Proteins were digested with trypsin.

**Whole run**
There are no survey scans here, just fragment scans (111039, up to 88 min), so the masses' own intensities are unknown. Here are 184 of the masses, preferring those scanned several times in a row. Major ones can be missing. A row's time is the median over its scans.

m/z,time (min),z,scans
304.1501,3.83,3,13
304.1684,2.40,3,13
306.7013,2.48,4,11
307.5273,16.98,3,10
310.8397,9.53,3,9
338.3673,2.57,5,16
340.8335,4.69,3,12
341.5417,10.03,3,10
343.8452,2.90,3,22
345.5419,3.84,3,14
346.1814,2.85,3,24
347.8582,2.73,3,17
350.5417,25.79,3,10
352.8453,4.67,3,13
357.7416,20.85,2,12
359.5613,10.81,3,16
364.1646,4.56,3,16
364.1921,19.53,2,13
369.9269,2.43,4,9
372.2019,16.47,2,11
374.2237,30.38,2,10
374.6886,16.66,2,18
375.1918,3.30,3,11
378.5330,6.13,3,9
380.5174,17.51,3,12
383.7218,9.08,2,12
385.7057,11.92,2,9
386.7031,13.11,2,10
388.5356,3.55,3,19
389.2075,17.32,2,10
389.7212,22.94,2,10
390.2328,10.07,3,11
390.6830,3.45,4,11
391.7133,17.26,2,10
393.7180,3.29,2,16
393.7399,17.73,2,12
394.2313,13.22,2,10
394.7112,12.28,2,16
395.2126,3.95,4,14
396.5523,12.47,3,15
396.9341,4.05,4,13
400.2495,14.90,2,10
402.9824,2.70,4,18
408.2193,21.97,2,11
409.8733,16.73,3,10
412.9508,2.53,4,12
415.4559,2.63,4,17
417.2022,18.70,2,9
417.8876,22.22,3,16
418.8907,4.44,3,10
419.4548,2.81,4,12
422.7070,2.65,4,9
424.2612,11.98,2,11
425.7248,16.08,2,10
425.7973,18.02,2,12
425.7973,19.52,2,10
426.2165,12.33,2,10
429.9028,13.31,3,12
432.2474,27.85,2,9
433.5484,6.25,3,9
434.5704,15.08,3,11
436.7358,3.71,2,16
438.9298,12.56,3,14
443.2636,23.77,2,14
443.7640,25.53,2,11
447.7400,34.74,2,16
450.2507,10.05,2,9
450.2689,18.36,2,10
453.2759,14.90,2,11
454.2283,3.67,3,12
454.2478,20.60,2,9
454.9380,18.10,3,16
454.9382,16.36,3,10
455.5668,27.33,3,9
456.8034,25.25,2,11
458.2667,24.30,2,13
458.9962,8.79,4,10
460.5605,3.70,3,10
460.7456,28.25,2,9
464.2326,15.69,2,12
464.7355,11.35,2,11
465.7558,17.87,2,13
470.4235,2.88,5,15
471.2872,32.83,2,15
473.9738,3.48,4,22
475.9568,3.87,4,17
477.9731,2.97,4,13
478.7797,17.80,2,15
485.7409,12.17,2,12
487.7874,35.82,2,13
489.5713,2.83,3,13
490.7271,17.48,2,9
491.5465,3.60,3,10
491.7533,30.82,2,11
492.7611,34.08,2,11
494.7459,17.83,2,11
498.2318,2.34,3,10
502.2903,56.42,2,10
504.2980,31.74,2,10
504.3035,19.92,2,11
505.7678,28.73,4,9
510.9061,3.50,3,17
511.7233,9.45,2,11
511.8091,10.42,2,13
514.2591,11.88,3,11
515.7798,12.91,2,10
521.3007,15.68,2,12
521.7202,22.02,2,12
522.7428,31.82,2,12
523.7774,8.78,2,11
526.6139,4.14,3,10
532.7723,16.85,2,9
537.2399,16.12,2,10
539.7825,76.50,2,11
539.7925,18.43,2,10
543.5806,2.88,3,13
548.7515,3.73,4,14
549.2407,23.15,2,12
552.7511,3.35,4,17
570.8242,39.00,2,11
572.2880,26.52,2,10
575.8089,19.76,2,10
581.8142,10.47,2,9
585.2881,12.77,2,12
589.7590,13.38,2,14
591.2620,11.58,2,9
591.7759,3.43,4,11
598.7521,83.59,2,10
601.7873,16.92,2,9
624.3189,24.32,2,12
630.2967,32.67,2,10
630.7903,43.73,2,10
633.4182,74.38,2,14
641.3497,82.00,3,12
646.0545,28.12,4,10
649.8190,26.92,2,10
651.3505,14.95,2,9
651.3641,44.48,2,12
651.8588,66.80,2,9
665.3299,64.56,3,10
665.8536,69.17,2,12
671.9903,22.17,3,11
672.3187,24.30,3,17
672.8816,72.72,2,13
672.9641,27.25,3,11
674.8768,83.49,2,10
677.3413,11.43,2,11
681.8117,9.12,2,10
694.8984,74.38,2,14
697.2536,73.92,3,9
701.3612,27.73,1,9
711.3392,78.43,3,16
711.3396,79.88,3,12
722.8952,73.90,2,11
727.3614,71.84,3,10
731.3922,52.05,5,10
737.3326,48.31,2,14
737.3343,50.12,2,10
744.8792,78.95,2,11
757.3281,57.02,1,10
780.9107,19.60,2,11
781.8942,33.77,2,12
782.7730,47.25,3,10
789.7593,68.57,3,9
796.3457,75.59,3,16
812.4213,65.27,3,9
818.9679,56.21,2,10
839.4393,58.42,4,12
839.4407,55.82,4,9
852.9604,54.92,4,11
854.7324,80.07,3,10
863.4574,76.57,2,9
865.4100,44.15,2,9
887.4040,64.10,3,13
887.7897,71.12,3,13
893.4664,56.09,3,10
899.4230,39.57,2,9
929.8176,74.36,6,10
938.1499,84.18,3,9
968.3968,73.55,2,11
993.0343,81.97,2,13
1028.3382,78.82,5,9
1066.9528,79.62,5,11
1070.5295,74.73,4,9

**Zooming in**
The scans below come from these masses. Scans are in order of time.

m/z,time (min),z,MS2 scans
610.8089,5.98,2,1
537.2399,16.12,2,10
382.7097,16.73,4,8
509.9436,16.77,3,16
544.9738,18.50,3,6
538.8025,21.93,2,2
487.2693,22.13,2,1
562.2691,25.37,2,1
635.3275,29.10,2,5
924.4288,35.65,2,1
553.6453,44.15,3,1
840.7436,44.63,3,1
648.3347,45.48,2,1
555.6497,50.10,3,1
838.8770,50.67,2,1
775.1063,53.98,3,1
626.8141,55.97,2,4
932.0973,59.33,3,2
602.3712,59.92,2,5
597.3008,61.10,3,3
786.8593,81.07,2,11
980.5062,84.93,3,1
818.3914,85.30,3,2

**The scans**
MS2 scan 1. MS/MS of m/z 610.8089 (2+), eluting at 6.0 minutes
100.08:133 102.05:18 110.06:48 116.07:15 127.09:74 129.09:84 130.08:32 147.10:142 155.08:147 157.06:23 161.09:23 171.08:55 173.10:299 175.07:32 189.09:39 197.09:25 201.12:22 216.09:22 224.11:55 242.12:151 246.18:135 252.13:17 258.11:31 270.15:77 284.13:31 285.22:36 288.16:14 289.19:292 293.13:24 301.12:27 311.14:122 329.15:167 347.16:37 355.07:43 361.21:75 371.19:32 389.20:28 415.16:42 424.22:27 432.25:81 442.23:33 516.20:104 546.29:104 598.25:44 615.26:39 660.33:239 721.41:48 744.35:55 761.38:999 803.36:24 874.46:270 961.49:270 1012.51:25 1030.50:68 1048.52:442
Proposed peptide: ATSSITNNADVK
ID confidence: very high
Interpreted peaks:
100.08:133[?] 102.05:18[?] 110.06:48[?] 116.07:15[?] 127.09:74[?] 129.09:84[?] 130.08:32[?] 147.10:142[?] 155.08:147[b2-18] 157.06:23[?] 161.09:23[internal TS-28] 171.08:55[?] 173.10:299[?] 175.07:32[?] 189.09:39[internal TS] 197.09:25[?] 201.12:22[internal SI] 216.09:22[?] 224.11:55[?] 242.12:151[b3-18] 246.18:135[y2] 252.13:17[?] 258.11:31[?] 270.15:77[internal SSI-18] 284.13:31[?] 285.22:36[?] 288.16:14[internal SSI] 289.19:292[?] 293.13:24[?] 301.12:27[internal NAD] 311.14:122[?] 329.15:167[b4-18] 347.16:37[b4] 355.07:43[?] 361.21:75[y3] 371.19:32[?] 389.20:28[internal TSSI] 415.16:42[internal NNAD] 424.22:27[?] 432.25:81[y4] 442.23:33[b5-18] 516.20:104[?] 546.29:104[y5] 598.25:44[?] 615.26:39[?] 660.33:239[y6] 721.41:48[?] 744.35:55[y7-17] 761.38:999[y7] 803.36:24[?] 874.46:270[y8] 961.49:270[y9] 1012.51:25[?] 1030.50:68[y10-18] 1048.52:442[y10]

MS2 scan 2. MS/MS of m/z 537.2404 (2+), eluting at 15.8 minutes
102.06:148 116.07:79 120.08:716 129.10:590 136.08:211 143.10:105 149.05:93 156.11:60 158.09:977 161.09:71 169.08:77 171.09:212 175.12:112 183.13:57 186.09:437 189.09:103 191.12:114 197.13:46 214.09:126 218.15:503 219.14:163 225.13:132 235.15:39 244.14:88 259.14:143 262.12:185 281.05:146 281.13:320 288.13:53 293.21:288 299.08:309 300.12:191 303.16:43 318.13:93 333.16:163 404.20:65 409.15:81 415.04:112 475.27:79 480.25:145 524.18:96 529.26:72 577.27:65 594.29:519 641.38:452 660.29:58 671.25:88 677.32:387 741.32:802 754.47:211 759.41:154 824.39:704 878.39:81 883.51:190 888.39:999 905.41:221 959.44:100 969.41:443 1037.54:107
Proposed peptide: NAFM(ox)NFDAK
ID confidence: very high
Interpreted peaks:
102.06:148[?] 116.07:79[?] 120.08:716[immonium F] 129.10:590[?] 136.08:211[?] 143.10:105[?] 149.05:93[?] 156.11:60[?] 158.09:977[a2] 161.09:71[?] 169.08:77[?] 171.09:212[?] 175.12:112[?] 183.13:57[?] 186.09:437[b2] 189.09:103[?] 191.12:114[?] 197.13:46[?] 214.09:126[?] 218.15:503[y2] 219.14:163[?] 225.13:132[?] 235.15:39[?] 244.14:88[?] 259.14:143[?] 262.12:185[internal NF] 281.05:146[?] 281.13:320[?] 288.13:53[?] 293.21:288[?] 299.08:309[?] 300.12:191[?] 303.16:43[?] 318.13:93[?] 333.16:163[b3] 404.20:65[?] 409.15:81[internal FM(ox)N] 415.04:112[?] 475.27:79[?] 480.25:145[y4] 524.18:96[?] 529.26:72[?] 577.27:65[y5-17] 594.29:519[y5] 641.38:452[?] 660.29:58[?] 671.25:88[?] 677.32:387[y6-64] 741.32:802[y6] 754.47:211[?] 759.41:154[?] 824.39:704[y7-64] 878.39:81[?] 883.51:190[?] 888.39:999[y7] 905.41:221[?] 959.44:100[y8] 969.41:443[?] 1037.54:107[?]

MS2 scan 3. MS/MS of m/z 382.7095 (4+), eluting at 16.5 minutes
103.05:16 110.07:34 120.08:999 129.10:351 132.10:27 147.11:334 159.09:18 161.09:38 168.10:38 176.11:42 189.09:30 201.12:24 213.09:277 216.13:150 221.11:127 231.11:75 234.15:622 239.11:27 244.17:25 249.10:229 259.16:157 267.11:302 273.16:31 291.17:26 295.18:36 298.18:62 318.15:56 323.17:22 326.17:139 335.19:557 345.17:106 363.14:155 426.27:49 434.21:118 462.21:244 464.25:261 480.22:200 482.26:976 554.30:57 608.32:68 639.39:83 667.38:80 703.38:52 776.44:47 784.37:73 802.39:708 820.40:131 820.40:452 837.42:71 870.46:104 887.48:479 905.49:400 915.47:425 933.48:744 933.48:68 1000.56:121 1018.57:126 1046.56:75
Proposed peptide: EHNVKPDILFTSK
ID confidence: very high
Interpreted peaks:
103.05:16[?] 110.07:34[immonium H] 120.08:999[immonium F] 129.10:351[y1-18] 132.10:27[?] 147.11:334[y1] 159.09:18[y3-18(2+)] 161.09:38[internal TS-28] 168.10:38[y3(2+)] 176.11:42[?] 189.09:30[internal TS] 201.12:24[?] 213.09:277[internal PD] 216.13:150[y2-18] 221.11:127[?] 231.11:75[?] 234.15:622[y2] 239.11:27[a2] 244.17:25[?] 249.10:229[b2-18] 259.16:157[?] 267.11:302[b2] 273.16:31[?] 291.17:26[?] 295.18:36[?] 298.18:62[y5(2+)] 318.15:56[?] 323.17:22[?] 326.17:139[internal PDI] 335.19:557[y3] 345.17:106[?] 363.14:155[b3-18] 426.27:49[?] 434.21:118[?] 462.21:244[b4-18] 464.25:261[y4-18] 480.22:200[b4] 482.26:976[y4] 554.30:57[?] 608.32:68[b5] 639.39:83[?] 667.38:80[?] 703.38:52[?] 776.44:47[?] 784.37:73[?] 802.39:708[b7-18] 820.40:131[b7] 820.40:452[?] 837.42:71[?] 870.46:104[?] 887.48:479[?] 905.49:400[a8] 915.47:425[b8-18] 933.48:744[?] 933.48:68[b8] 1000.56:121[?] 1018.57:126[a9] 1046.56:75[b9]

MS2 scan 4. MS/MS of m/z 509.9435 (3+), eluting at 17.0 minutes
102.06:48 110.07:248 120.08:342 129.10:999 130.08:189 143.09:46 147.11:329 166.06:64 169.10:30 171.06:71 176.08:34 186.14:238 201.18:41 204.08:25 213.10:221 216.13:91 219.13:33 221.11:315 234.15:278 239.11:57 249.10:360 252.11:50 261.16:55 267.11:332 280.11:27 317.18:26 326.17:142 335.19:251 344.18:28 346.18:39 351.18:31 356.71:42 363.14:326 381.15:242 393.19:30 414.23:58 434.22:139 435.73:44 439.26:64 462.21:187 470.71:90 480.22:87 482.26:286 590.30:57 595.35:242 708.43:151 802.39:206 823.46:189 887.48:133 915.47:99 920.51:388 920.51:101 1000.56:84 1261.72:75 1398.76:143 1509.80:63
The same neutral mass as scan 3, in a different charge state. The peaks in common include that scan's b2, b4, y1, y2 and y4.
Proposed peptide: EHNVKPDILFTSK
ID confidence: very high
Interpreted peaks:
102.06:48[a1] 110.07:248[immonium H] 120.08:342[immonium F] 129.10:999[y1-18] 130.08:189[?] 143.09:46[?] 147.11:329[y1] 166.06:64[?] 169.10:30[?] 171.06:71[?] 176.08:34[?] 186.14:238[?] 201.18:41[?] 204.08:25[?] 213.10:221[?] 216.13:91[y2-18] 219.13:33[?] 221.11:315[?] 234.15:278[y2] 239.11:57[a2] 249.10:360[b2-18] 252.11:50[internal HN] 261.16:55[internal LF] 267.11:332[b2] 280.11:27[?] 317.18:26[y3-18] 326.17:142[internal PDI] 335.19:251[?] 344.18:28[b6-18(2+)] 346.18:39[?] 351.18:31[internal HNV] 356.71:42[?] 363.14:326[b3-18] 381.15:242[b3] 393.19:30[?] 414.23:58[?] 434.22:139[?] 435.73:44[?] 439.26:64[internal PDIL] 462.21:187[b4-18] 470.71:90[?] 480.22:87[b4] 482.26:286[y4] 590.30:57[b5-18] 595.35:242[y5] 708.43:151[y6] 802.39:206[b7-18] 823.46:189[y7] 887.48:133[?] 915.47:99[b8-18] 920.51:388[y8] 920.51:101[?] 1000.56:84[?] 1261.72:75[y11] 1398.76:143[?] 1509.80:63[?]

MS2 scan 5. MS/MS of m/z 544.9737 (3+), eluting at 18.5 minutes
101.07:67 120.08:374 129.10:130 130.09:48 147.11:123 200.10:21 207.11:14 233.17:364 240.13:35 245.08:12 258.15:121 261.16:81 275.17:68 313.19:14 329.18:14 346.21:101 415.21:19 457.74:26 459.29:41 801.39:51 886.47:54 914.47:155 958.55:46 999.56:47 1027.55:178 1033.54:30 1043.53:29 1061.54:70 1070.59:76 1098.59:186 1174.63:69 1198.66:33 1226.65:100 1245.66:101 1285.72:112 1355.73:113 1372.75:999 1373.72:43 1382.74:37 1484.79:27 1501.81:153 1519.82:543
Proposed peptide: IFSGNRPTTSILAQK
ID confidence: very high
Interpreted peaks:
101.07:67[immonium Q] 120.08:374[immonium F] 129.10:130[?] 130.09:48[y1-17] 147.11:123[y1] 200.10:21[internal AQ] 207.11:14[?] 233.17:364[a2] 240.13:35[?] 245.08:12[?] 258.15:121[y2-17] 261.16:81[b2] 275.17:68[y2] 313.19:14[internal LAQ] 329.18:14[y3-17] 346.21:101[y3] 415.21:19[internal SGNR] 457.74:26[?] 459.29:41[y4] 801.39:51[?] 886.47:54[?] 914.47:155[?] 958.55:46[y9] 999.56:47[?] 1027.55:178[?] 1033.54:30[a10] 1043.53:29[b10-18] 1061.54:70[b10] 1070.59:76[?] 1098.59:186[?] 1174.63:69[b11] 1198.66:33[?] 1226.65:100[?] 1245.66:101[?] 1285.72:112[y12] 1355.73:113[y13-17] 1372.75:999[y13] 1373.72:43[?] 1382.74:37[?] 1484.79:27[?] 1501.81:153[y14-18] 1519.82:543[y14]

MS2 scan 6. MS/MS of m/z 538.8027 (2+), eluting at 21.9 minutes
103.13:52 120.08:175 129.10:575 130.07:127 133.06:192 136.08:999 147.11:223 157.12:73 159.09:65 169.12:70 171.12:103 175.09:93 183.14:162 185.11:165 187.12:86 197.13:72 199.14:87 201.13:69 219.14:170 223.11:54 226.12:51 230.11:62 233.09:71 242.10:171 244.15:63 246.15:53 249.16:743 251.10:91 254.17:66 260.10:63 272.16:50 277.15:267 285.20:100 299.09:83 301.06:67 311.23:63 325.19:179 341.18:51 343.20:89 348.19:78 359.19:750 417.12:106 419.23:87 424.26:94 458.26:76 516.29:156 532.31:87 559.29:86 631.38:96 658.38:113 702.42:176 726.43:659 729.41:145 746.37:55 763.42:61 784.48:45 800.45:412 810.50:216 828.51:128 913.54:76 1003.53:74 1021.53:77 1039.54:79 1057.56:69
Proposed peptide: YLAAVTVPDK
ID confidence: moderate
Runners-up: YIAAVTVPDK [very low]
Interpreted peaks (top candidate):
103.13:52[?] 120.08:175[?] 129.10:575[?] 130.07:127[?] 133.06:192[?] 136.08:999[immonium Y] 147.11:223[y1] 157.12:73[?] 159.09:65[?] 169.12:70[?] 171.12:103[?] 175.09:93[?] 183.14:162[?] 185.11:165[?] 187.12:86[?] 197.13:72[internal VP] 199.14:87[?] 201.13:69[?] 219.14:170[?] 223.11:54[?] 226.12:51[?] 230.11:62[?] 233.09:71[?] 242.10:171[?] 244.15:63[?] 246.15:53[?] 249.16:743[a2] 251.10:91[?] 254.17:66[?] 260.10:63[?] 272.16:50[internal AVT] 277.15:267[b2] 285.20:100[?] 299.09:83[?] 301.06:67[?] 311.23:63[?] 325.19:179[?] 341.18:51[y3-18] 343.20:89[internal AAVT] 348.19:78[b3] 359.19:750[y3] 417.12:106[?] 419.23:87[b4] 424.26:94[?] 458.26:76[y4] 516.29:156[?] 532.31:87[?] 559.29:86[?] 631.38:96[?] 658.38:113[y6] 702.42:176[?] 726.43:659[?] 729.41:145[y7] 746.37:55[?] 763.42:61[?] 784.48:45[?] 800.45:412[y8] 810.50:216[?] 828.51:128[?] 913.54:76[y9] 1003.53:74[?] 1021.53:77[?] 1039.54:79[?] 1057.56:69[?]

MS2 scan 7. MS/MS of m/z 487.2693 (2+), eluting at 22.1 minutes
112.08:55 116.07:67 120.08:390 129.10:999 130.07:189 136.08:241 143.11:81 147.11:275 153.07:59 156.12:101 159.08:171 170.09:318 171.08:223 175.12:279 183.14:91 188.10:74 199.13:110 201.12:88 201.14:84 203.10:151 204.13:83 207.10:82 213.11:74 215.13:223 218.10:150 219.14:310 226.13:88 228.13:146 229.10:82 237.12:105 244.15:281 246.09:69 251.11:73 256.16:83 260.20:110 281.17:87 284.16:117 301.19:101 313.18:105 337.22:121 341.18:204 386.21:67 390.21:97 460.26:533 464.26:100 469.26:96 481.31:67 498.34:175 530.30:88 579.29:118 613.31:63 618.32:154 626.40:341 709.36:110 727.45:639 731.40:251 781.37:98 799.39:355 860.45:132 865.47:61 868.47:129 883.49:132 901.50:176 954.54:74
Proposed peptide: NMTGAPLLR selected as M+1
ID confidence: very high
Interpreted peaks:
112.08:55[?] 116.07:67[?] 120.08:390[?] 129.10:999[?] 130.07:189[?] 136.08:241[?] 143.11:81[?] 147.11:275[?] 153.07:59[?] 156.12:101[?] 159.08:171[?] 170.09:318[?] 171.08:223[?] 175.12:279[y1] 183.14:91[?] 188.10:74[?] 199.13:110[?] 201.12:88[?] 201.14:84[?] 203.10:151[?] 204.13:83[?] 207.10:82[?] 213.11:74[?] 215.13:223[?] 218.10:150[a2] 219.14:310[?] 226.13:88[?] 228.13:146[?] 229.10:82[?] 237.12:105[?] 244.15:281[?] 246.09:69[b2] 251.11:73[?] 256.16:83[?] 260.20:110[?] 281.17:87[?] 284.16:117[?] 301.19:101[?] 313.18:105[?] 337.22:121[?] 341.18:204[?] 386.21:67[?] 390.21:97[?] 460.26:533[?] 464.26:100[?] 469.26:96[?] 481.31:67[y4-17] 498.34:175[y4] 530.30:88[?] 579.29:118[?] 613.31:63[?] 618.32:154[?] 626.40:341[y6] 709.36:110[?] 727.45:639[y7] 731.40:251[?] 781.37:98[?] 799.39:355[?] 860.45:132[?] 865.47:61[?] 868.47:129[?] 883.49:132[?] 901.50:176[?] 954.54:74[?]

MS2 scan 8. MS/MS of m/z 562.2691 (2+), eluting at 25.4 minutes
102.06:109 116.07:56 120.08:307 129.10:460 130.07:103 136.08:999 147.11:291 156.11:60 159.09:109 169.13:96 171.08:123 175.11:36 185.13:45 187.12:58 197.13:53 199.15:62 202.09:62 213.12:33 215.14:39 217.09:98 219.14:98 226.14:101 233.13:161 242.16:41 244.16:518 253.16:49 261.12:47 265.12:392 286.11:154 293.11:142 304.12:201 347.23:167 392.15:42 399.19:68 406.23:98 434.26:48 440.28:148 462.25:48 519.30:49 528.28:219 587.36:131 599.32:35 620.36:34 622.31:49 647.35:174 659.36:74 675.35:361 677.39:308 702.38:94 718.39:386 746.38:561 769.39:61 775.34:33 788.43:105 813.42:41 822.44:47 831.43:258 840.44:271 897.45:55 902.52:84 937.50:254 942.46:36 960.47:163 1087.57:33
Proposed peptide: YEEDFPVPK
ID confidence: very high
Interpreted peaks:
102.06:109[immonium E] 116.07:56[?] 120.08:307[immonium F] 129.10:460[y1-18] 130.07:103[?] 136.08:999[immonium Y] 147.11:291[?] 156.11:60[?] 159.09:109[?] 169.13:96[?] 171.08:123[?] 175.11:36[?] 185.13:45[?] 187.12:58[?] 197.13:53[?] 199.15:62[?] 202.09:62[?] 213.12:33[?] 215.14:39[?] 217.09:98[?] 219.14:98[?] 226.14:101[?] 233.13:161[?] 242.16:41[?] 244.16:518[y2] 253.16:49[?] 261.12:47[?] 265.12:392[a2] 286.11:154[?] 293.11:142[b2] 304.12:201[?] 347.23:167[?] 392.15:42[internal EDF] 399.19:68[?] 406.23:98[?] 434.26:48[?] 440.28:148[?] 462.25:48[?] 519.30:49[?] 528.28:219[?] 587.36:131[y5] 599.32:35[?] 620.36:34[?] 622.31:49[?] 647.35:174[?] 659.36:74[?] 675.35:361[?] 677.39:308[?] 702.38:94[y6] 718.39:386[?] 746.38:561[?] 769.39:61[?] 775.34:33[?] 788.43:105[?] 813.42:41[y7-18] 822.44:47[?] 831.43:258[y7] 840.44:271[?] 897.45:55[?] 902.52:84[?] 937.50:254[?] 942.46:36[y8-18] 960.47:163[y8] 1087.57:33[?]
Probable second peptide in the scan: LREEFAPYGTITSAK, charge 3, m/z 561.63; its peaks: y4 406.23, b4 528.28, y6 620.36, b5 675.35, b6 746.38, y8 840.44, y9 937.50

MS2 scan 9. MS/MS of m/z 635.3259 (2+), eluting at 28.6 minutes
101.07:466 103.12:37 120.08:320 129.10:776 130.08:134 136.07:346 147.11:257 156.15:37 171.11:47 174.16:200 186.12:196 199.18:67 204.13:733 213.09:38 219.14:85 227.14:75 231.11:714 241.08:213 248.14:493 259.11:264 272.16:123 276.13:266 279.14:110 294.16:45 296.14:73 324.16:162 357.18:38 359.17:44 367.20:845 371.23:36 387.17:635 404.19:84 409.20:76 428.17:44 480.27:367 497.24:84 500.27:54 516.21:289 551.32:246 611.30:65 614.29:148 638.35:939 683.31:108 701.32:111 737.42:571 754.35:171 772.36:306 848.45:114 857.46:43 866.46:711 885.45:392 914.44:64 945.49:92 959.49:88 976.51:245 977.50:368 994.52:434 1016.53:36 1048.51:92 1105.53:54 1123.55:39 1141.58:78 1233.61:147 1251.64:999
Proposed peptide: QFQEVSALYGK
ID confidence: very high
Interpreted peaks:
101.07:466[a1] 103.12:37[?] 120.08:320[immonium F] 129.10:776[?] 130.08:134[?] 136.07:346[immonium Y] 147.11:257[y1] 156.15:37[?] 171.11:47[?] 174.16:200[?] 186.12:196[?] 199.18:67[?] 204.13:733[y2] 213.09:38[?] 219.14:85[?] 227.14:75[?] 231.11:714[?] 241.08:213[?] 248.14:493[a2] 259.11:264[b2-17] 272.16:123[internal SAL] 276.13:266[b2] 279.14:110[?] 294.16:45[?] 296.14:73[?] 324.16:162[?] 357.18:38[internal QEV] 359.17:44[?] 367.20:845[y3] 371.23:36[internal VSAL] 387.17:635[b3-17] 404.19:84[b3] 409.20:76[?] 428.17:44[?] 480.27:367[?] 497.24:84[?] 500.27:54[?] 516.21:289[b4-17] 551.32:246[y5] 611.30:65[?] 614.29:148[b5-18] 638.35:939[y6] 683.31:108[?] 701.32:111[b6-18] 737.42:571[y7] 754.35:171[?] 772.36:306[b7-18] 848.45:114[y8-18] 857.46:43[?] 866.46:711[y8] 885.45:392[b8-18] 914.44:64[?] 945.49:92[?] 959.49:88[?] 976.51:245[y9-18] 977.50:368[y9-17] 994.52:434[y9] 1016.53:36[?] 1048.51:92[b9-18] 1105.53:54[b10-18] 1123.55:39[?] 1141.58:78[y10] 1233.61:147[?] 1251.64:999[?]

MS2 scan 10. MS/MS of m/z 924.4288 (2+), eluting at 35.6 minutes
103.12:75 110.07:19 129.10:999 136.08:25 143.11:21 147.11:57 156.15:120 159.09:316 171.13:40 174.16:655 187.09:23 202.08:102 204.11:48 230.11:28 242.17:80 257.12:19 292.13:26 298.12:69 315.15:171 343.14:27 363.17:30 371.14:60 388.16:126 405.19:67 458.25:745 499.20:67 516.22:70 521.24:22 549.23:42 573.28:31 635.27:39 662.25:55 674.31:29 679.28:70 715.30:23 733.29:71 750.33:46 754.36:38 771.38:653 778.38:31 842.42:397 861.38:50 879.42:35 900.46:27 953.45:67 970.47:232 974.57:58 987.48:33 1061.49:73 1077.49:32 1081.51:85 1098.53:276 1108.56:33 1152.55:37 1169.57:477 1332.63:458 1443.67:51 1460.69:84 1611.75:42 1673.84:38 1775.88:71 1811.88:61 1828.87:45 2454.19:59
Proposed peptide: SNWQYAQQAPTDPWR
ID confidence: very high
Interpreted peaks:
103.12:75[?] 110.07:19[?] 129.10:999[?] 136.08:25[immonium Y] 143.11:21[?] 147.11:57[?] 156.15:120[?] 159.09:316[immonium W] 171.13:40[?] 174.16:655[?] 187.09:23[?] 202.08:102[b2] 204.11:48[?] 230.11:28[?] 242.17:80[?] 257.12:19[internal QQ] 292.13:26[internal QY] 298.12:69[?] 315.15:171[internal WQ] 343.14:27[?] 363.17:30[internal QYA] 371.14:60[b3-17] 388.16:126[b3] 405.19:67[?] 458.25:745[y3] 499.20:67[b4-17] 516.22:70[b4] 521.24:22[?] 549.23:42[?] 573.28:31[y4] 635.27:39[?] 662.25:55[b5-17] 674.31:29[?] 679.28:70[b5] 715.30:23[?] 733.29:71[b6-17] 750.33:46[?] 754.36:38[y6-17] 771.38:653[y6] 778.38:31[?] 842.42:397[y7] 861.38:50[?] 879.42:35[?] 900.46:27[?] 953.45:67[y8-17] 970.47:232[y8] 974.57:58[?] 987.48:33[?] 1061.49:73[?] 1077.49:32[?] 1081.51:85[y9-17] 1098.53:276[y9] 1108.56:33[?] 1152.55:37[y10-17] 1169.57:477[y10] 1332.63:458[y11] 1443.67:51[y12-17] 1460.69:84[y12] 1611.75:42[?] 1673.84:38[?] 1775.88:71[?] 1811.88:61[?] 1828.87:45[?] 2454.19:59[?]

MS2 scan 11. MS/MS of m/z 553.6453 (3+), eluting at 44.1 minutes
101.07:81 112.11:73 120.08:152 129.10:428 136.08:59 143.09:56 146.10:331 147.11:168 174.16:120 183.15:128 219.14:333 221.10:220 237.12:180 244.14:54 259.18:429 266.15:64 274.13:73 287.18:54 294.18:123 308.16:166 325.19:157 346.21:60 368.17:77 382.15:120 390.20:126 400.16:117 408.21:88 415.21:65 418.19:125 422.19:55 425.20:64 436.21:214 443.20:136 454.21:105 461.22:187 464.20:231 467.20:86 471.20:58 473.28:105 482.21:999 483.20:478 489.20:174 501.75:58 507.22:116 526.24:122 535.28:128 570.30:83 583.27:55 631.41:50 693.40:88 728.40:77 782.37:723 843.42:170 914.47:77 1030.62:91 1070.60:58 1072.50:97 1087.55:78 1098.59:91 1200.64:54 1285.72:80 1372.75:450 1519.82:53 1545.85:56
Relative to scan 5, this peptide measures about 26.01 Da heavier. The peaks in common include scan 5's y1, y3, y12, y13 and y14. Moved by the same mass: scan 5's b2 to 287.18, b10 to 1087.55, b11 to 1200.64.
Proposed peptide: (+26)-IFSGNRPTTSILAQK
ID confidence: low
Interpreted peaks:
101.07:81[immonium Q] 112.11:73[a1] 120.08:152[immonium F] 129.10:428[y1-18] 136.08:59[?] 143.09:56[?] 146.10:331[?] 147.11:168[y1] 174.16:120[?] 183.15:128[?] 219.14:333[?] 221.10:220[?] 237.12:180[?] 244.14:54[?] 259.18:429[?] 266.15:64[?] 274.13:73[?] 287.18:54[b2] 294.18:123[?] 308.16:166[?] 325.19:157[?] 346.21:60[y3] 368.17:77[?] 382.15:120[?] 390.20:126[?] 400.16:117[?] 408.21:88[?] 415.21:65[?] 418.19:125[?] 422.19:55[?] 425.20:64[?] 436.21:214[?] 443.20:136[?] 454.21:105[?] 461.22:187[?] 464.20:231[?] 467.20:86[?] 471.20:58[?] 473.28:105[?] 482.21:999[?] 483.20:478[?] 489.20:174[?] 501.75:58[?] 507.22:116[?] 526.24:122[?] 535.28:128[b10-18(2+)] 570.30:83[?] 583.27:55[?] 631.41:50[?] 693.40:88[?] 728.40:77[?] 782.37:723[?] 843.42:170[?] 914.47:77[?] 1030.62:91[?] 1070.60:58[?] 1072.50:97[?] 1087.55:78[b10] 1098.59:91[?] 1200.64:54[b11] 1285.72:80[y12] 1372.75:450[y13] 1519.82:53[y14] 1545.85:56[?]

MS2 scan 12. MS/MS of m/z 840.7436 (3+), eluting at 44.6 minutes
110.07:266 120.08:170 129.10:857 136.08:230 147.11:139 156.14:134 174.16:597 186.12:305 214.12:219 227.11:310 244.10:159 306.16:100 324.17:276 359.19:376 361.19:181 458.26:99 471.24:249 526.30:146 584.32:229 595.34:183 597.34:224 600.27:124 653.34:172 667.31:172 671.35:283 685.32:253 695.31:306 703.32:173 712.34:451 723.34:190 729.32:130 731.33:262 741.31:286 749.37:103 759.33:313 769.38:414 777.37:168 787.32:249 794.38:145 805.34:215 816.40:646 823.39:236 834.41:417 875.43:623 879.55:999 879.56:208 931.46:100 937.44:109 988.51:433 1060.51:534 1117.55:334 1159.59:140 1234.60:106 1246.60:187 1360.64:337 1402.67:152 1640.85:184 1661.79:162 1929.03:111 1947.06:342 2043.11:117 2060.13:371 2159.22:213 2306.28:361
Proposed peptide: SVHFLSYPEVNEELYDAHIEK selected as M+1
ID confidence: very high
Interpreted peaks:
110.07:266[immonium H] 120.08:170[immonium F] 129.10:857[y1-18] 136.08:230[immonium Y] 147.11:139[y1] 156.14:134[?] 174.16:597[?] 186.12:305[?] 214.12:219[?] 227.11:310[?] 244.10:159[?] 306.16:100[b3-18] 324.17:276[b3] 359.19:376[?] 361.19:181[?] 458.26:99[?] 471.24:249[b4] 526.30:146[y4] 584.32:229[b5] 595.34:183[?] 597.34:224[y5] 600.27:124[?] 653.34:172[b6-18] 667.31:172[?] 671.35:283[b6] 685.32:253[?] 695.31:306[?] 703.32:173[?] 712.34:451[?] 723.34:190[?] 729.32:130[?] 731.33:262[?] 741.31:286[?] 749.37:103[?] 759.33:313[?] 769.38:414[?] 777.37:168[?] 787.32:249[?] 794.38:145[?] 805.34:215[?] 816.40:646[b7-18] 823.39:236[?] 834.41:417[b7] 875.43:623[y7] 879.55:999[?] 879.56:208[?] 931.46:100[?] 937.44:109[?] 988.51:433[y8] 1060.51:534[b9] 1117.55:334[y9] 1159.59:140[b10] 1234.60:106[?] 1246.60:187[y10] 1360.64:337[y11] 1402.67:152[b12] 1640.85:184[?] 1661.79:162[?] 1929.03:111[?] 1947.06:342[?] 2043.11:117[?] 2060.13:371[?] 2159.22:213[?] 2306.28:361[?]

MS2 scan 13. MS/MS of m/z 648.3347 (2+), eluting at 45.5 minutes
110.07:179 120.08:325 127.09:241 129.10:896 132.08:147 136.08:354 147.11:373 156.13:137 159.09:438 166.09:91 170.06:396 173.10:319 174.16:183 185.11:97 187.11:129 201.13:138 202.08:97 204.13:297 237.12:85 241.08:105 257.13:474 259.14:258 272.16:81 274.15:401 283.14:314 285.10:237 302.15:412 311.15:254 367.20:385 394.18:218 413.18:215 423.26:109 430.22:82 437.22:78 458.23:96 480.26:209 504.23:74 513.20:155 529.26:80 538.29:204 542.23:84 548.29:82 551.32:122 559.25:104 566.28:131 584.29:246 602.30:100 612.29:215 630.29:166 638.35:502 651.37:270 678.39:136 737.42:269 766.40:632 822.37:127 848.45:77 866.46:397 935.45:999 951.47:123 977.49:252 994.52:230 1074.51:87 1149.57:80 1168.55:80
Against scan 9, this peptide measures about 26.02 Da heavier. Recurring here: that scan's y2, y3, y5, y6, y7, y8 and y9. Shifted by that mass: scan 9's b2 to 302.15.
Proposed peptide: (+26)-QFQEVSALYGK
ID confidence: high
Interpreted peaks:
110.07:179[?] 120.08:325[immonium F] 127.09:241[a1] 129.10:896[?] 132.08:147[?] 136.08:354[immonium Y] 147.11:373[?] 156.13:137[?] 159.09:438[?] 166.09:91[?] 170.06:396[?] 173.10:319[?] 174.16:183[?] 185.11:97[?] 187.11:129[y2-17] 201.13:138[?] 202.08:97[?] 204.13:297[y2] 237.12:85[?] 241.08:105[?] 257.13:474[?] 259.14:258[?] 272.16:81[internal SAL] 274.15:401[?] 283.14:314[?] 285.10:237[?] 302.15:412[b2] 311.15:254[?] 367.20:385[y3] 394.18:218[?] 413.18:215[b3-17] 423.26:109[?] 430.22:82[?] 437.22:78[?] 458.23:96[?] 480.26:209[?] 504.23:74[?] 513.20:155[?] 529.26:80[?] 538.29:204[?] 542.23:84[b4-17] 548.29:82[?] 551.32:122[y5] 559.25:104[b4] 566.28:131[?] 584.29:246[?] 602.30:100[?] 612.29:215[?] 630.29:166[?] 638.35:502[y6] 651.37:270[?] 678.39:136[?] 737.42:269[y7] 766.40:632[?] 822.37:127[?] 848.45:77[y8-18] 866.46:397[y8] 935.45:999[?] 951.47:123[?] 977.49:252[y9-17] 994.52:230[y9] 1074.51:87[?] 1149.57:80[?] 1168.55:80[?]

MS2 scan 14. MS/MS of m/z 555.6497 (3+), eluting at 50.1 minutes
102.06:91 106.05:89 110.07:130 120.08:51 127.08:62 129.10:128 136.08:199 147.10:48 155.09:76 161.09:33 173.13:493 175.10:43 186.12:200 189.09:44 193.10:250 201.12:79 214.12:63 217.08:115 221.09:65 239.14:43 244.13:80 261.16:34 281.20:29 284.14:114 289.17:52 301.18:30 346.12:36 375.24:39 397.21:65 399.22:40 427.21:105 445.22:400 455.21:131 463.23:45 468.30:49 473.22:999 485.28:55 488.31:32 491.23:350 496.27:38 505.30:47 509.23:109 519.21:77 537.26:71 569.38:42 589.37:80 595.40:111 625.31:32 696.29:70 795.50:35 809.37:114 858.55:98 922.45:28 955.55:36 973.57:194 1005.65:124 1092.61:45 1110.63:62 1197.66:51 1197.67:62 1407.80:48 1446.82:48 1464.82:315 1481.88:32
Proposed peptide: SIGPLSHN(deam)GLVTLSLR
ID confidence: very high
Interpreted peaks:
102.06:91[?] 106.05:89[?] 110.07:130[immonium H] 120.08:51[?] 127.08:62[?] 129.10:128[?] 136.08:199[?] 147.10:48[?] 155.09:76[?] 161.09:33[?] 173.13:493[a2] 175.10:43[?] 186.12:200[?] 189.09:44[?] 193.10:250[?] 201.12:79[b2] 214.12:63[?] 217.08:115[?] 221.09:65[?] 239.14:43[?] 244.13:80[?] 261.16:34[?] 281.20:29[?] 284.14:114[?] 289.17:52[?] 301.18:30[?] 346.12:36[?] 375.24:39[y3] 397.21:65[?] 399.22:40[?] 427.21:105[?] 445.22:400[?] 455.21:131[?] 463.23:45[?] 468.30:49[?] 473.22:999[?] 485.28:55[?] 488.31:32[?] 491.23:350[?] 496.27:38[?] 505.30:47[?] 509.23:109[?] 519.21:77[?] 537.26:71[?] 569.38:42[?] 589.37:80[y5] 595.40:111[?] 625.31:32[?] 696.29:70[?] 795.50:35[?] 809.37:114[?] 858.55:98[y8] 922.45:28[?] 955.55:36[y9-18] 973.57:194[y9] 1005.65:124[?] 1092.61:45[y10-18] 1110.63:62[y10] 1197.66:51[y11] 1197.67:62[?] 1407.80:48[y13] 1446.82:48[y14-18] 1464.82:315[y14] 1481.88:32[?]

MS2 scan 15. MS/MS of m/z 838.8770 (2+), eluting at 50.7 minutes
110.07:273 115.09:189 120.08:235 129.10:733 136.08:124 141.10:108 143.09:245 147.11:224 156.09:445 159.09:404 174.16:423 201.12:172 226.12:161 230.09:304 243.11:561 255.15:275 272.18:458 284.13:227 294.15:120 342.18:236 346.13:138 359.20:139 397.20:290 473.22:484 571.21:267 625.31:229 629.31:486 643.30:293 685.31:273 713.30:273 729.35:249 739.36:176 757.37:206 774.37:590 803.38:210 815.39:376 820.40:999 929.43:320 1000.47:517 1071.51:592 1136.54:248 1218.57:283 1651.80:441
Proposed peptide: AANDSFAANWGVMVSH
ID confidence: very high
Interpreted peaks:
110.07:273[immonium H] 115.09:189[a2] 120.08:235[immonium F] 129.10:733[?] 136.08:124[?] 141.10:108[?] 143.09:245[?] 147.11:224[?] 156.09:445[?] 159.09:404[immonium W] 174.16:423[?] 201.12:172[?] 226.12:161[?] 230.09:304[?] 243.11:561[y2] 255.15:275[?] 272.18:458[?] 284.13:227[?] 294.15:120[?] 342.18:236[y3] 346.13:138[?] 359.20:139[?] 397.20:290[?] 473.22:484[y4] 571.21:267[?] 625.31:229[?] 629.31:486[y6] 643.30:293[?] 685.31:273[?] 713.30:273[?] 729.35:249[?] 739.36:176[?] 757.37:206[?] 774.37:590[?] 803.38:210[?] 815.39:376[y7] 820.40:999[?] 929.43:320[y8] 1000.47:517[y9] 1071.51:592[y10] 1136.54:248[?] 1218.57:283[y11] 1651.80:441[?]

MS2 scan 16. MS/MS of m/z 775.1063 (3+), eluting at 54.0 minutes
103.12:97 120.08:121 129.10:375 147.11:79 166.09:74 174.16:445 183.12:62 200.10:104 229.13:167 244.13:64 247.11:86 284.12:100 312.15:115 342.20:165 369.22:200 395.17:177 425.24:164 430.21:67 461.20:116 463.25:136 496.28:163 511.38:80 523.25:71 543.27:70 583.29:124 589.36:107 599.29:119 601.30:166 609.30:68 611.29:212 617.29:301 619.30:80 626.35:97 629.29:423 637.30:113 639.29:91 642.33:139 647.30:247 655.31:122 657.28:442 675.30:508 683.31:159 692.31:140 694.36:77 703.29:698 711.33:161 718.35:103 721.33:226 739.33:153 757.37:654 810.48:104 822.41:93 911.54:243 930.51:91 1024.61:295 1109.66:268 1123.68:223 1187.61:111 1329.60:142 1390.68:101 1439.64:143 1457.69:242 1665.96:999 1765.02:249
Proposed peptide: QATASVVPSASSLVITALKEPPR selected as M+1
ID confidence: high
Interpreted peaks:
103.12:97[?] 120.08:121[?] 129.10:375[?] 147.11:79[?] 166.09:74[?] 174.16:445[?] 183.12:62[?] 200.10:104[b2] 229.13:167[?] 244.13:64[internal ATA] 247.11:86[?] 284.12:100[b3-17] 312.15:115[?] 342.20:165[?] 369.22:200[y3] 395.17:177[?] 425.24:164[?] 430.21:67[?] 461.20:116[?] 463.25:136[?] 496.28:163[?] 511.38:80[?] 523.25:71[?] 543.27:70[internal PSASSL] 583.29:124[?] 589.36:107[?] 599.29:119[?] 601.30:166[?] 609.30:68[?] 611.29:212[?] 617.29:301[?] 619.30:80[?] 626.35:97[?] 629.29:423[?] 637.30:113[?] 639.29:91[?] 642.33:139[?] 647.30:247[?] 655.31:122[?] 657.28:442[?] 675.30:508[?] 683.31:159[?] 692.31:140[?] 694.36:77[?] 703.29:698[?] 711.33:161[?] 718.35:103[?] 721.33:226[?] 739.33:153[?] 757.37:654[?] 810.48:104[y7] 822.41:93[?] 911.54:243[y8] 930.51:91[?] 1024.61:295[y9] 1109.66:268[?] 1123.68:223[y10] 1187.61:111[?] 1329.60:142[?] 1390.68:101[?] 1439.64:143[?] 1457.69:242[?] 1665.96:999[y16] 1765.02:249[y17]

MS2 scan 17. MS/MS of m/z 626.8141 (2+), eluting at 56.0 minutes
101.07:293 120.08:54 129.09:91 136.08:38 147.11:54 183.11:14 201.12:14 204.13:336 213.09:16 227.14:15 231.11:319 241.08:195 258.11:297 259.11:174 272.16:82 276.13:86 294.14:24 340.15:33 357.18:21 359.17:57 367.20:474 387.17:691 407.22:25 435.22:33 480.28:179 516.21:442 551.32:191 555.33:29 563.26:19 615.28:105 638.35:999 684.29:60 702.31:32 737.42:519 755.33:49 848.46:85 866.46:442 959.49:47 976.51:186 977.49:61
Against scan 9, the neutral mass is about 17.02 Da lighter. The peaks in common include that scan's y1, y2, y3, y5, y6, y7 and y8. Shifted by that mass: that scan's b2 to 259.11, b3 to 387.17.
Proposed peptide: (pyro)-QFQEVSALYGK
ID confidence: very high
Interpreted peaks:
101.07:293[immonium Q] 120.08:54[immonium F] 129.09:91[?] 136.08:38[immonium Y] 147.11:54[y1] 183.11:14[?] 201.12:14[?] 204.13:336[y2] 213.09:16[?] 227.14:15[?] 231.11:319[a2] 241.08:195[?] 258.11:297[internal QE] 259.11:174[b2] 272.16:82[internal SAL] 276.13:86[internal FQ] 294.14:24[?] 340.15:33[?] 357.18:21[internal QEV] 359.17:57[a3] 367.20:474[y3] 387.17:691[b3] 407.22:25[?] 435.22:33[internal SALY] 480.28:179[y4] 516.21:442[b4] 551.32:191[y5] 555.33:29[?] 563.26:19[?] 615.28:105[b5] 638.35:999[y6] 684.29:60[b6-18] 702.31:32[b6] 737.42:519[y7] 755.33:49[b7-18] 848.46:85[y8-18] 866.46:442[y8] 959.49:47[?] 976.51:186[y9-18] 977.49:61[y9-17]

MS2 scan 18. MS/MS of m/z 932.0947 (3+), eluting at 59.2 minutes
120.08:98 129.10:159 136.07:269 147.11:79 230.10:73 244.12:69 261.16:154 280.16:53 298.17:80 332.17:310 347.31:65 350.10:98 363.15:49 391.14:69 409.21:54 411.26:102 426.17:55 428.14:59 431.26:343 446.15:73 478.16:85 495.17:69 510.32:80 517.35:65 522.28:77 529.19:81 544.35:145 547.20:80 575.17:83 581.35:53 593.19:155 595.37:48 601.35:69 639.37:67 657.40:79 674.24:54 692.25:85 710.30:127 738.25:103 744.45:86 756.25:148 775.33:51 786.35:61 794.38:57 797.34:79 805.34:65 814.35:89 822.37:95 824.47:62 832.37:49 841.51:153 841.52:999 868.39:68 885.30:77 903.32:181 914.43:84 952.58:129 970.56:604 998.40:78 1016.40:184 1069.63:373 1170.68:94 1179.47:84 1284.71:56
Proposed peptide: DSM(ox)QDYFLYTDDNTVEPSLIVANK
ID confidence: very high
Interpreted peaks:
120.08:98[?] 129.10:159[y1-18] 136.07:269[immonium Y] 147.11:79[?] 230.10:73[?] 244.12:69[?] 261.16:154[y2] 280.16:53[?] 298.17:80[?] 332.17:310[?] 347.31:65[?] 350.10:98[b3] 363.15:49[?] 391.14:69[?] 409.21:54[?] 411.26:102[internal PSLI] 426.17:55[internal DYF] 428.14:59[?] 431.26:343[y4] 446.15:73[internal TDDN] 478.16:85[b4] 495.17:69[internal YTDD] 510.32:80[?] 517.35:65[?] 522.28:77[?] 529.19:81[b5-64] 544.35:145[y5] 547.20:80[?] 575.17:83[b5-18] 581.35:53[?] 593.19:155[b5] 595.37:48[?] 601.35:69[?] 639.37:67[?] 657.40:79[?] 674.24:54[?] 692.25:85[b6-64] 710.30:127[?] 738.25:103[?] 744.45:86[y7] 756.25:148[b6] 775.33:51[?] 786.35:61[?] 794.38:57[?] 797.34:79[?] 805.34:65[?] 814.35:89[?] 822.37:95[?] 824.47:62[?] 832.37:49[?] 841.51:153[?] 841.52:999[y8] 868.39:68[?] 885.30:77[b7-18] 903.32:181[b7] 914.43:84[?] 952.58:129[?] 970.56:604[y9] 998.40:78[b8-18] 1016.40:184[b8] 1069.63:373[y10] 1170.68:94[y11] 1179.47:84[b9] 1284.71:56[y12]

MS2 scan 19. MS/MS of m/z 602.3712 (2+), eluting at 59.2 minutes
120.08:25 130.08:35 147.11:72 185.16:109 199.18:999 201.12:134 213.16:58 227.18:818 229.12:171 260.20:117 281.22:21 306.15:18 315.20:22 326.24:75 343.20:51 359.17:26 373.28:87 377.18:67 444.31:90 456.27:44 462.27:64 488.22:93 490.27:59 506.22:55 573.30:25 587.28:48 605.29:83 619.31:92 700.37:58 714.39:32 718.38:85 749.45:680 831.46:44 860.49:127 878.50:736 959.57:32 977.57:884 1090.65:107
Proposed peptide: LLVEFGTAILK
ID confidence: very high
Interpreted peaks:
120.08:25[immonium F] 130.08:35[y1-17] 147.11:72[y1] 185.16:109[?] 199.18:999[a2] 201.12:134[?] 213.16:58[internal LV] 227.18:818[b2] 229.12:171[?] 260.20:117[y2] 281.22:21[?] 306.15:18[internal FGT] 315.20:22[?] 326.24:75[b3] 343.20:51[internal GTAI] 359.17:26[?] 373.28:87[y3] 377.18:67[internal FGTA] 444.31:90[?] 456.27:44[?] 462.27:64[?] 488.22:93[?] 490.27:59[?] 506.22:55[?] 573.30:25[?] 587.28:48[?] 605.29:83[?] 619.31:92[?] 700.37:58[?] 714.39:32[?] 718.38:85[?] 749.45:680[y7] 831.46:44[b8] 860.49:127[y8-18] 878.50:736[y8] 959.57:32[?] 977.57:884[y9] 1090.65:107[y10]

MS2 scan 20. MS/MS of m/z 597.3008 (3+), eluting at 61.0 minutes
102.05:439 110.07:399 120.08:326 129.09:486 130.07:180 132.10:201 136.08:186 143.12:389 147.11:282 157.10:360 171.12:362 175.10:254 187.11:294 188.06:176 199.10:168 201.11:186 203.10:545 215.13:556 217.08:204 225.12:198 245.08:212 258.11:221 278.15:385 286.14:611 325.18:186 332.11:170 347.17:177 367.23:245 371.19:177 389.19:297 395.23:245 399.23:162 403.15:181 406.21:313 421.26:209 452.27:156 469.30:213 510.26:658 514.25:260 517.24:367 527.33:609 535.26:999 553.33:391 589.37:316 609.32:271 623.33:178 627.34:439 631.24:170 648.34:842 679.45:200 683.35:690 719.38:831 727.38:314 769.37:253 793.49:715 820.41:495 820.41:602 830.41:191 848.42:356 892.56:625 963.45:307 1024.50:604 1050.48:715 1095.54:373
Proposed peptide: ELGLDVISDEAIEQMK
ID confidence: very high
Interpreted peaks:
102.05:439[a1] 110.07:399[?] 120.08:326[?] 129.09:486[?] 130.07:180[?] 132.10:201[?] 136.08:186[?] 143.12:389[?] 147.11:282[y1] 157.10:360[?] 171.12:362[?] 175.10:254[?] 187.11:294[?] 188.06:176[?] 199.10:168[?] 201.11:186[?] 203.10:545[?] 215.13:556[?] 217.08:204[?] 225.12:198[b2-18] 245.08:212[?] 258.11:221[?] 278.15:385[y2] 286.14:611[internal GLD] 325.18:186[?] 332.11:170[internal SDE] 347.17:177[?] 367.23:245[?] 371.19:177[internal IEQ] 389.19:297[y3-17] 395.23:245[b4-18] 399.23:162[internal LGLD] 403.15:181[internal SDEA] 406.21:313[y3] 421.26:209[?] 452.27:156[?] 469.30:213[?] 510.26:658[b5-18] 514.25:260[?] 517.24:367[y4-18] 527.33:609[?] 535.26:999[y4] 553.33:391[?] 589.37:316[?] 609.32:271[b6-18] 623.33:178[?] 627.34:439[b6] 631.24:170[?] 648.34:842[y5] 679.45:200[?] 683.35:690[?] 719.38:831[y6] 727.38:314[?] 769.37:253[?] 793.49:715[?] 820.41:495[?] 820.41:602[?] 830.41:191[y7-18] 848.42:356[y7] 892.56:625[?] 963.45:307[y8] 1024.50:604[?] 1050.48:715[y9] 1095.54:373[?]

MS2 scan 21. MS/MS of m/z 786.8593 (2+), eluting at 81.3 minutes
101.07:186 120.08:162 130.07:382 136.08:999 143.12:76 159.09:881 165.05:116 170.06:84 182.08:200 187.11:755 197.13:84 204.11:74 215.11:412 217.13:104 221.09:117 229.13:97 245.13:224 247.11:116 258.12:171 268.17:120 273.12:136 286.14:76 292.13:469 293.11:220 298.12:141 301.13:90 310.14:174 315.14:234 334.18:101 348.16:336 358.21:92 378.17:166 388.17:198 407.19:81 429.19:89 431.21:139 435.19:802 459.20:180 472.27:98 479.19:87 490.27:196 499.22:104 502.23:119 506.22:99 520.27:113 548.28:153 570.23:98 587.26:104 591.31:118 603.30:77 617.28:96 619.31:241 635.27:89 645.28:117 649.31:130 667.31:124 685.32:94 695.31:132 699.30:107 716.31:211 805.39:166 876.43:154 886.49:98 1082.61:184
Proposed peptide: DVYGIAWASNWQY
ID confidence: very high
Interpreted peaks:
101.07:186[immonium Q] 120.08:162[?] 130.07:382[?] 136.08:999[immonium Y] 143.12:76[?] 159.09:881[immonium W] 165.05:116[?] 170.06:84[?] 182.08:200[y1] 187.11:755[a2] 197.13:84[?] 204.11:74[?] 215.11:412[?] 217.13:104[?] 221.09:117[?] 229.13:97[?] 245.13:224[?] 247.11:116[?] 258.12:171[?] 268.17:120[?] 273.12:136[?] 286.14:76[?] 292.13:469[?] 293.11:220[?] 298.12:141[?] 301.13:90[?] 310.14:174[y2] 315.14:234[?] 334.18:101[internal YGI] 348.16:336[?] 358.21:92[?] 378.17:166[b3] 388.17:198[?] 407.19:81[a4] 429.19:89[internal NWQ] 431.21:139[?] 435.19:802[b4] 459.20:180[internal WASN] 472.27:98[?] 479.19:87[y3-17] 490.27:196[?] 499.22:104[?] 502.23:119[?] 506.22:99[?] 520.27:113[?] 548.28:153[b5] 570.23:98[?] 587.26:104[?] 591.31:118[?] 603.30:77[?] 617.28:96[?] 619.31:241[b6] 635.27:89[?] 645.28:117[?] 649.31:130[?] 667.31:124[?] 685.32:94[?] 695.31:132[?] 699.30:107[?] 716.31:211[?] 805.39:166[b7] 876.43:154[b8] 886.49:98[?] 1082.61:184[?]

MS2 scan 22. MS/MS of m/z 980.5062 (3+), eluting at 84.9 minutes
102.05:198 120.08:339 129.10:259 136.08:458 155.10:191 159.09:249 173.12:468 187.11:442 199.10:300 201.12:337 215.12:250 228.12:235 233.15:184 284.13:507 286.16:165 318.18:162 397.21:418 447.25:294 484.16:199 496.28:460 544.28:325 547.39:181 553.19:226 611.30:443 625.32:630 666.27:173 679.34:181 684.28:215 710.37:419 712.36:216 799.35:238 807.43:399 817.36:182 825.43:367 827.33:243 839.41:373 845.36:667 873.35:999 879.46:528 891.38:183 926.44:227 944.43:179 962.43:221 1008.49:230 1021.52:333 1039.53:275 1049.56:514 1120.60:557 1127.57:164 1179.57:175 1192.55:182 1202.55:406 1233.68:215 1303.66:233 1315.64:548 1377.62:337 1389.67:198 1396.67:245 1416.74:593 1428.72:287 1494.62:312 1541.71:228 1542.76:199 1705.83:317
Proposed peptide: none found

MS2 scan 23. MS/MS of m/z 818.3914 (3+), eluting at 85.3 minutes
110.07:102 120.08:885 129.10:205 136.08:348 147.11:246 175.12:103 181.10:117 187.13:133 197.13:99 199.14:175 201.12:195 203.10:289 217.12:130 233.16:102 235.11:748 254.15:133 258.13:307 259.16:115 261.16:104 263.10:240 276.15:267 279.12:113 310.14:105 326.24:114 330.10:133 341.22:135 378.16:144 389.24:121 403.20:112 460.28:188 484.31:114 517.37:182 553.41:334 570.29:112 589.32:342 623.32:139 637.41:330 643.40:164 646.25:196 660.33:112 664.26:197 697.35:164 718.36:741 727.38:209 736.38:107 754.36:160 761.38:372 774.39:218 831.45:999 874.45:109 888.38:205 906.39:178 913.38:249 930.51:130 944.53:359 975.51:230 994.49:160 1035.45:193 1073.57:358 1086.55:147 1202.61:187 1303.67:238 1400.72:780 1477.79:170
Proposed peptide: DFDGTGALEFPTEEILEEAIEK
ID confidence: very high
Interpreted peaks:
110.07:102[?] 120.08:885[immonium F] 129.10:205[y1-18] 136.08:348[?] 147.11:246[y1] 175.12:103[?] 181.10:117[?] 187.13:133[?] 197.13:99[?] 199.14:175[?] 201.12:195[?] 203.10:289[?] 217.12:130[?] 233.16:102[?] 235.11:748[a2] 254.15:133[?] 258.13:307[?] 259.16:115[?] 261.16:104[?] 263.10:240[b2] 276.15:267[y2] 279.12:113[?] 310.14:105[?] 326.24:114[?] 330.10:133[?] 341.22:135[?] 378.16:144[?] 389.24:121[y3] 403.20:112[?] 460.28:188[y4] 484.31:114[?] 517.37:182[?] 553.41:334[?] 570.29:112[?] 589.32:342[y5] 623.32:139[?] 637.41:330[?] 643.40:164[?] 646.25:196[b7-18] 660.33:112[?] 664.26:197[b7] 697.35:164[?] 718.36:741[y6] 727.38:209[?] 736.38:107[?] 754.36:160[?] 761.38:372[?] 774.39:218[y13(2+)] 831.45:999[y7] 874.45:109[?] 888.38:205[b9-18] 906.39:178[b9] 913.38:249[?] 930.51:130[?] 944.53:359[y8] 975.51:230[?] 994.49:160[?] 1035.45:193[b10-18] 1073.57:358[y9] 1086.55:147[?] 1202.61:187[y10] 1303.67:238[y11] 1400.72:780[y12] 1477.79:170[?]

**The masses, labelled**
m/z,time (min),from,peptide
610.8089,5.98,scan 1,ATSSITNNADVK
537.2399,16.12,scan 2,NAFM(ox)NFDAK
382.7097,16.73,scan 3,EHNVKPDILFTSK
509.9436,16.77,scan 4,EHNVKPDILFTSK
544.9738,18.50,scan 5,IFSGNRPTTSILAQK
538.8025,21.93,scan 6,YLAAVTVPDK (I or L uncertain)
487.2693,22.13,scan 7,NMTGAPLLR selected as M+1
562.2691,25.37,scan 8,YEEDFPVPK
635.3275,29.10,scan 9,QFQEVSALYGK
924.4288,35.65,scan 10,SNWQYAQQAPTDPWR
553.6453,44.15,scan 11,(+26)-IFSGNRPTTSILAQK (uncertain)
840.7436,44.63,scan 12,SVHFLSYPEVNEELYDAHIEK selected as M+1
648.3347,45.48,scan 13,(+26)-QFQEVSALYGK
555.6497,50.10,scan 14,SIGPLSHN(deam)GLVTLSLR
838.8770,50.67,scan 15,AANDSFAANWGVMVSH
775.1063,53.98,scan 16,QATASVVPSASSLVITALKEPPR selected as M+1
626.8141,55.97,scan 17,(pyro)-QFQEVSALYGK
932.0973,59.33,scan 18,DSM(ox)QDYFLYTDDNTVEPSLIVANK
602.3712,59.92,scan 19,LLVEFGTAILK
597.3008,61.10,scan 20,ELGLDVISDEAIEQMK
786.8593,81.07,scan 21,DVYGIAWASNWQY
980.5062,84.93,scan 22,unlabelled
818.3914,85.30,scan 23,DFDGTGALEFPTEEILEEAIEK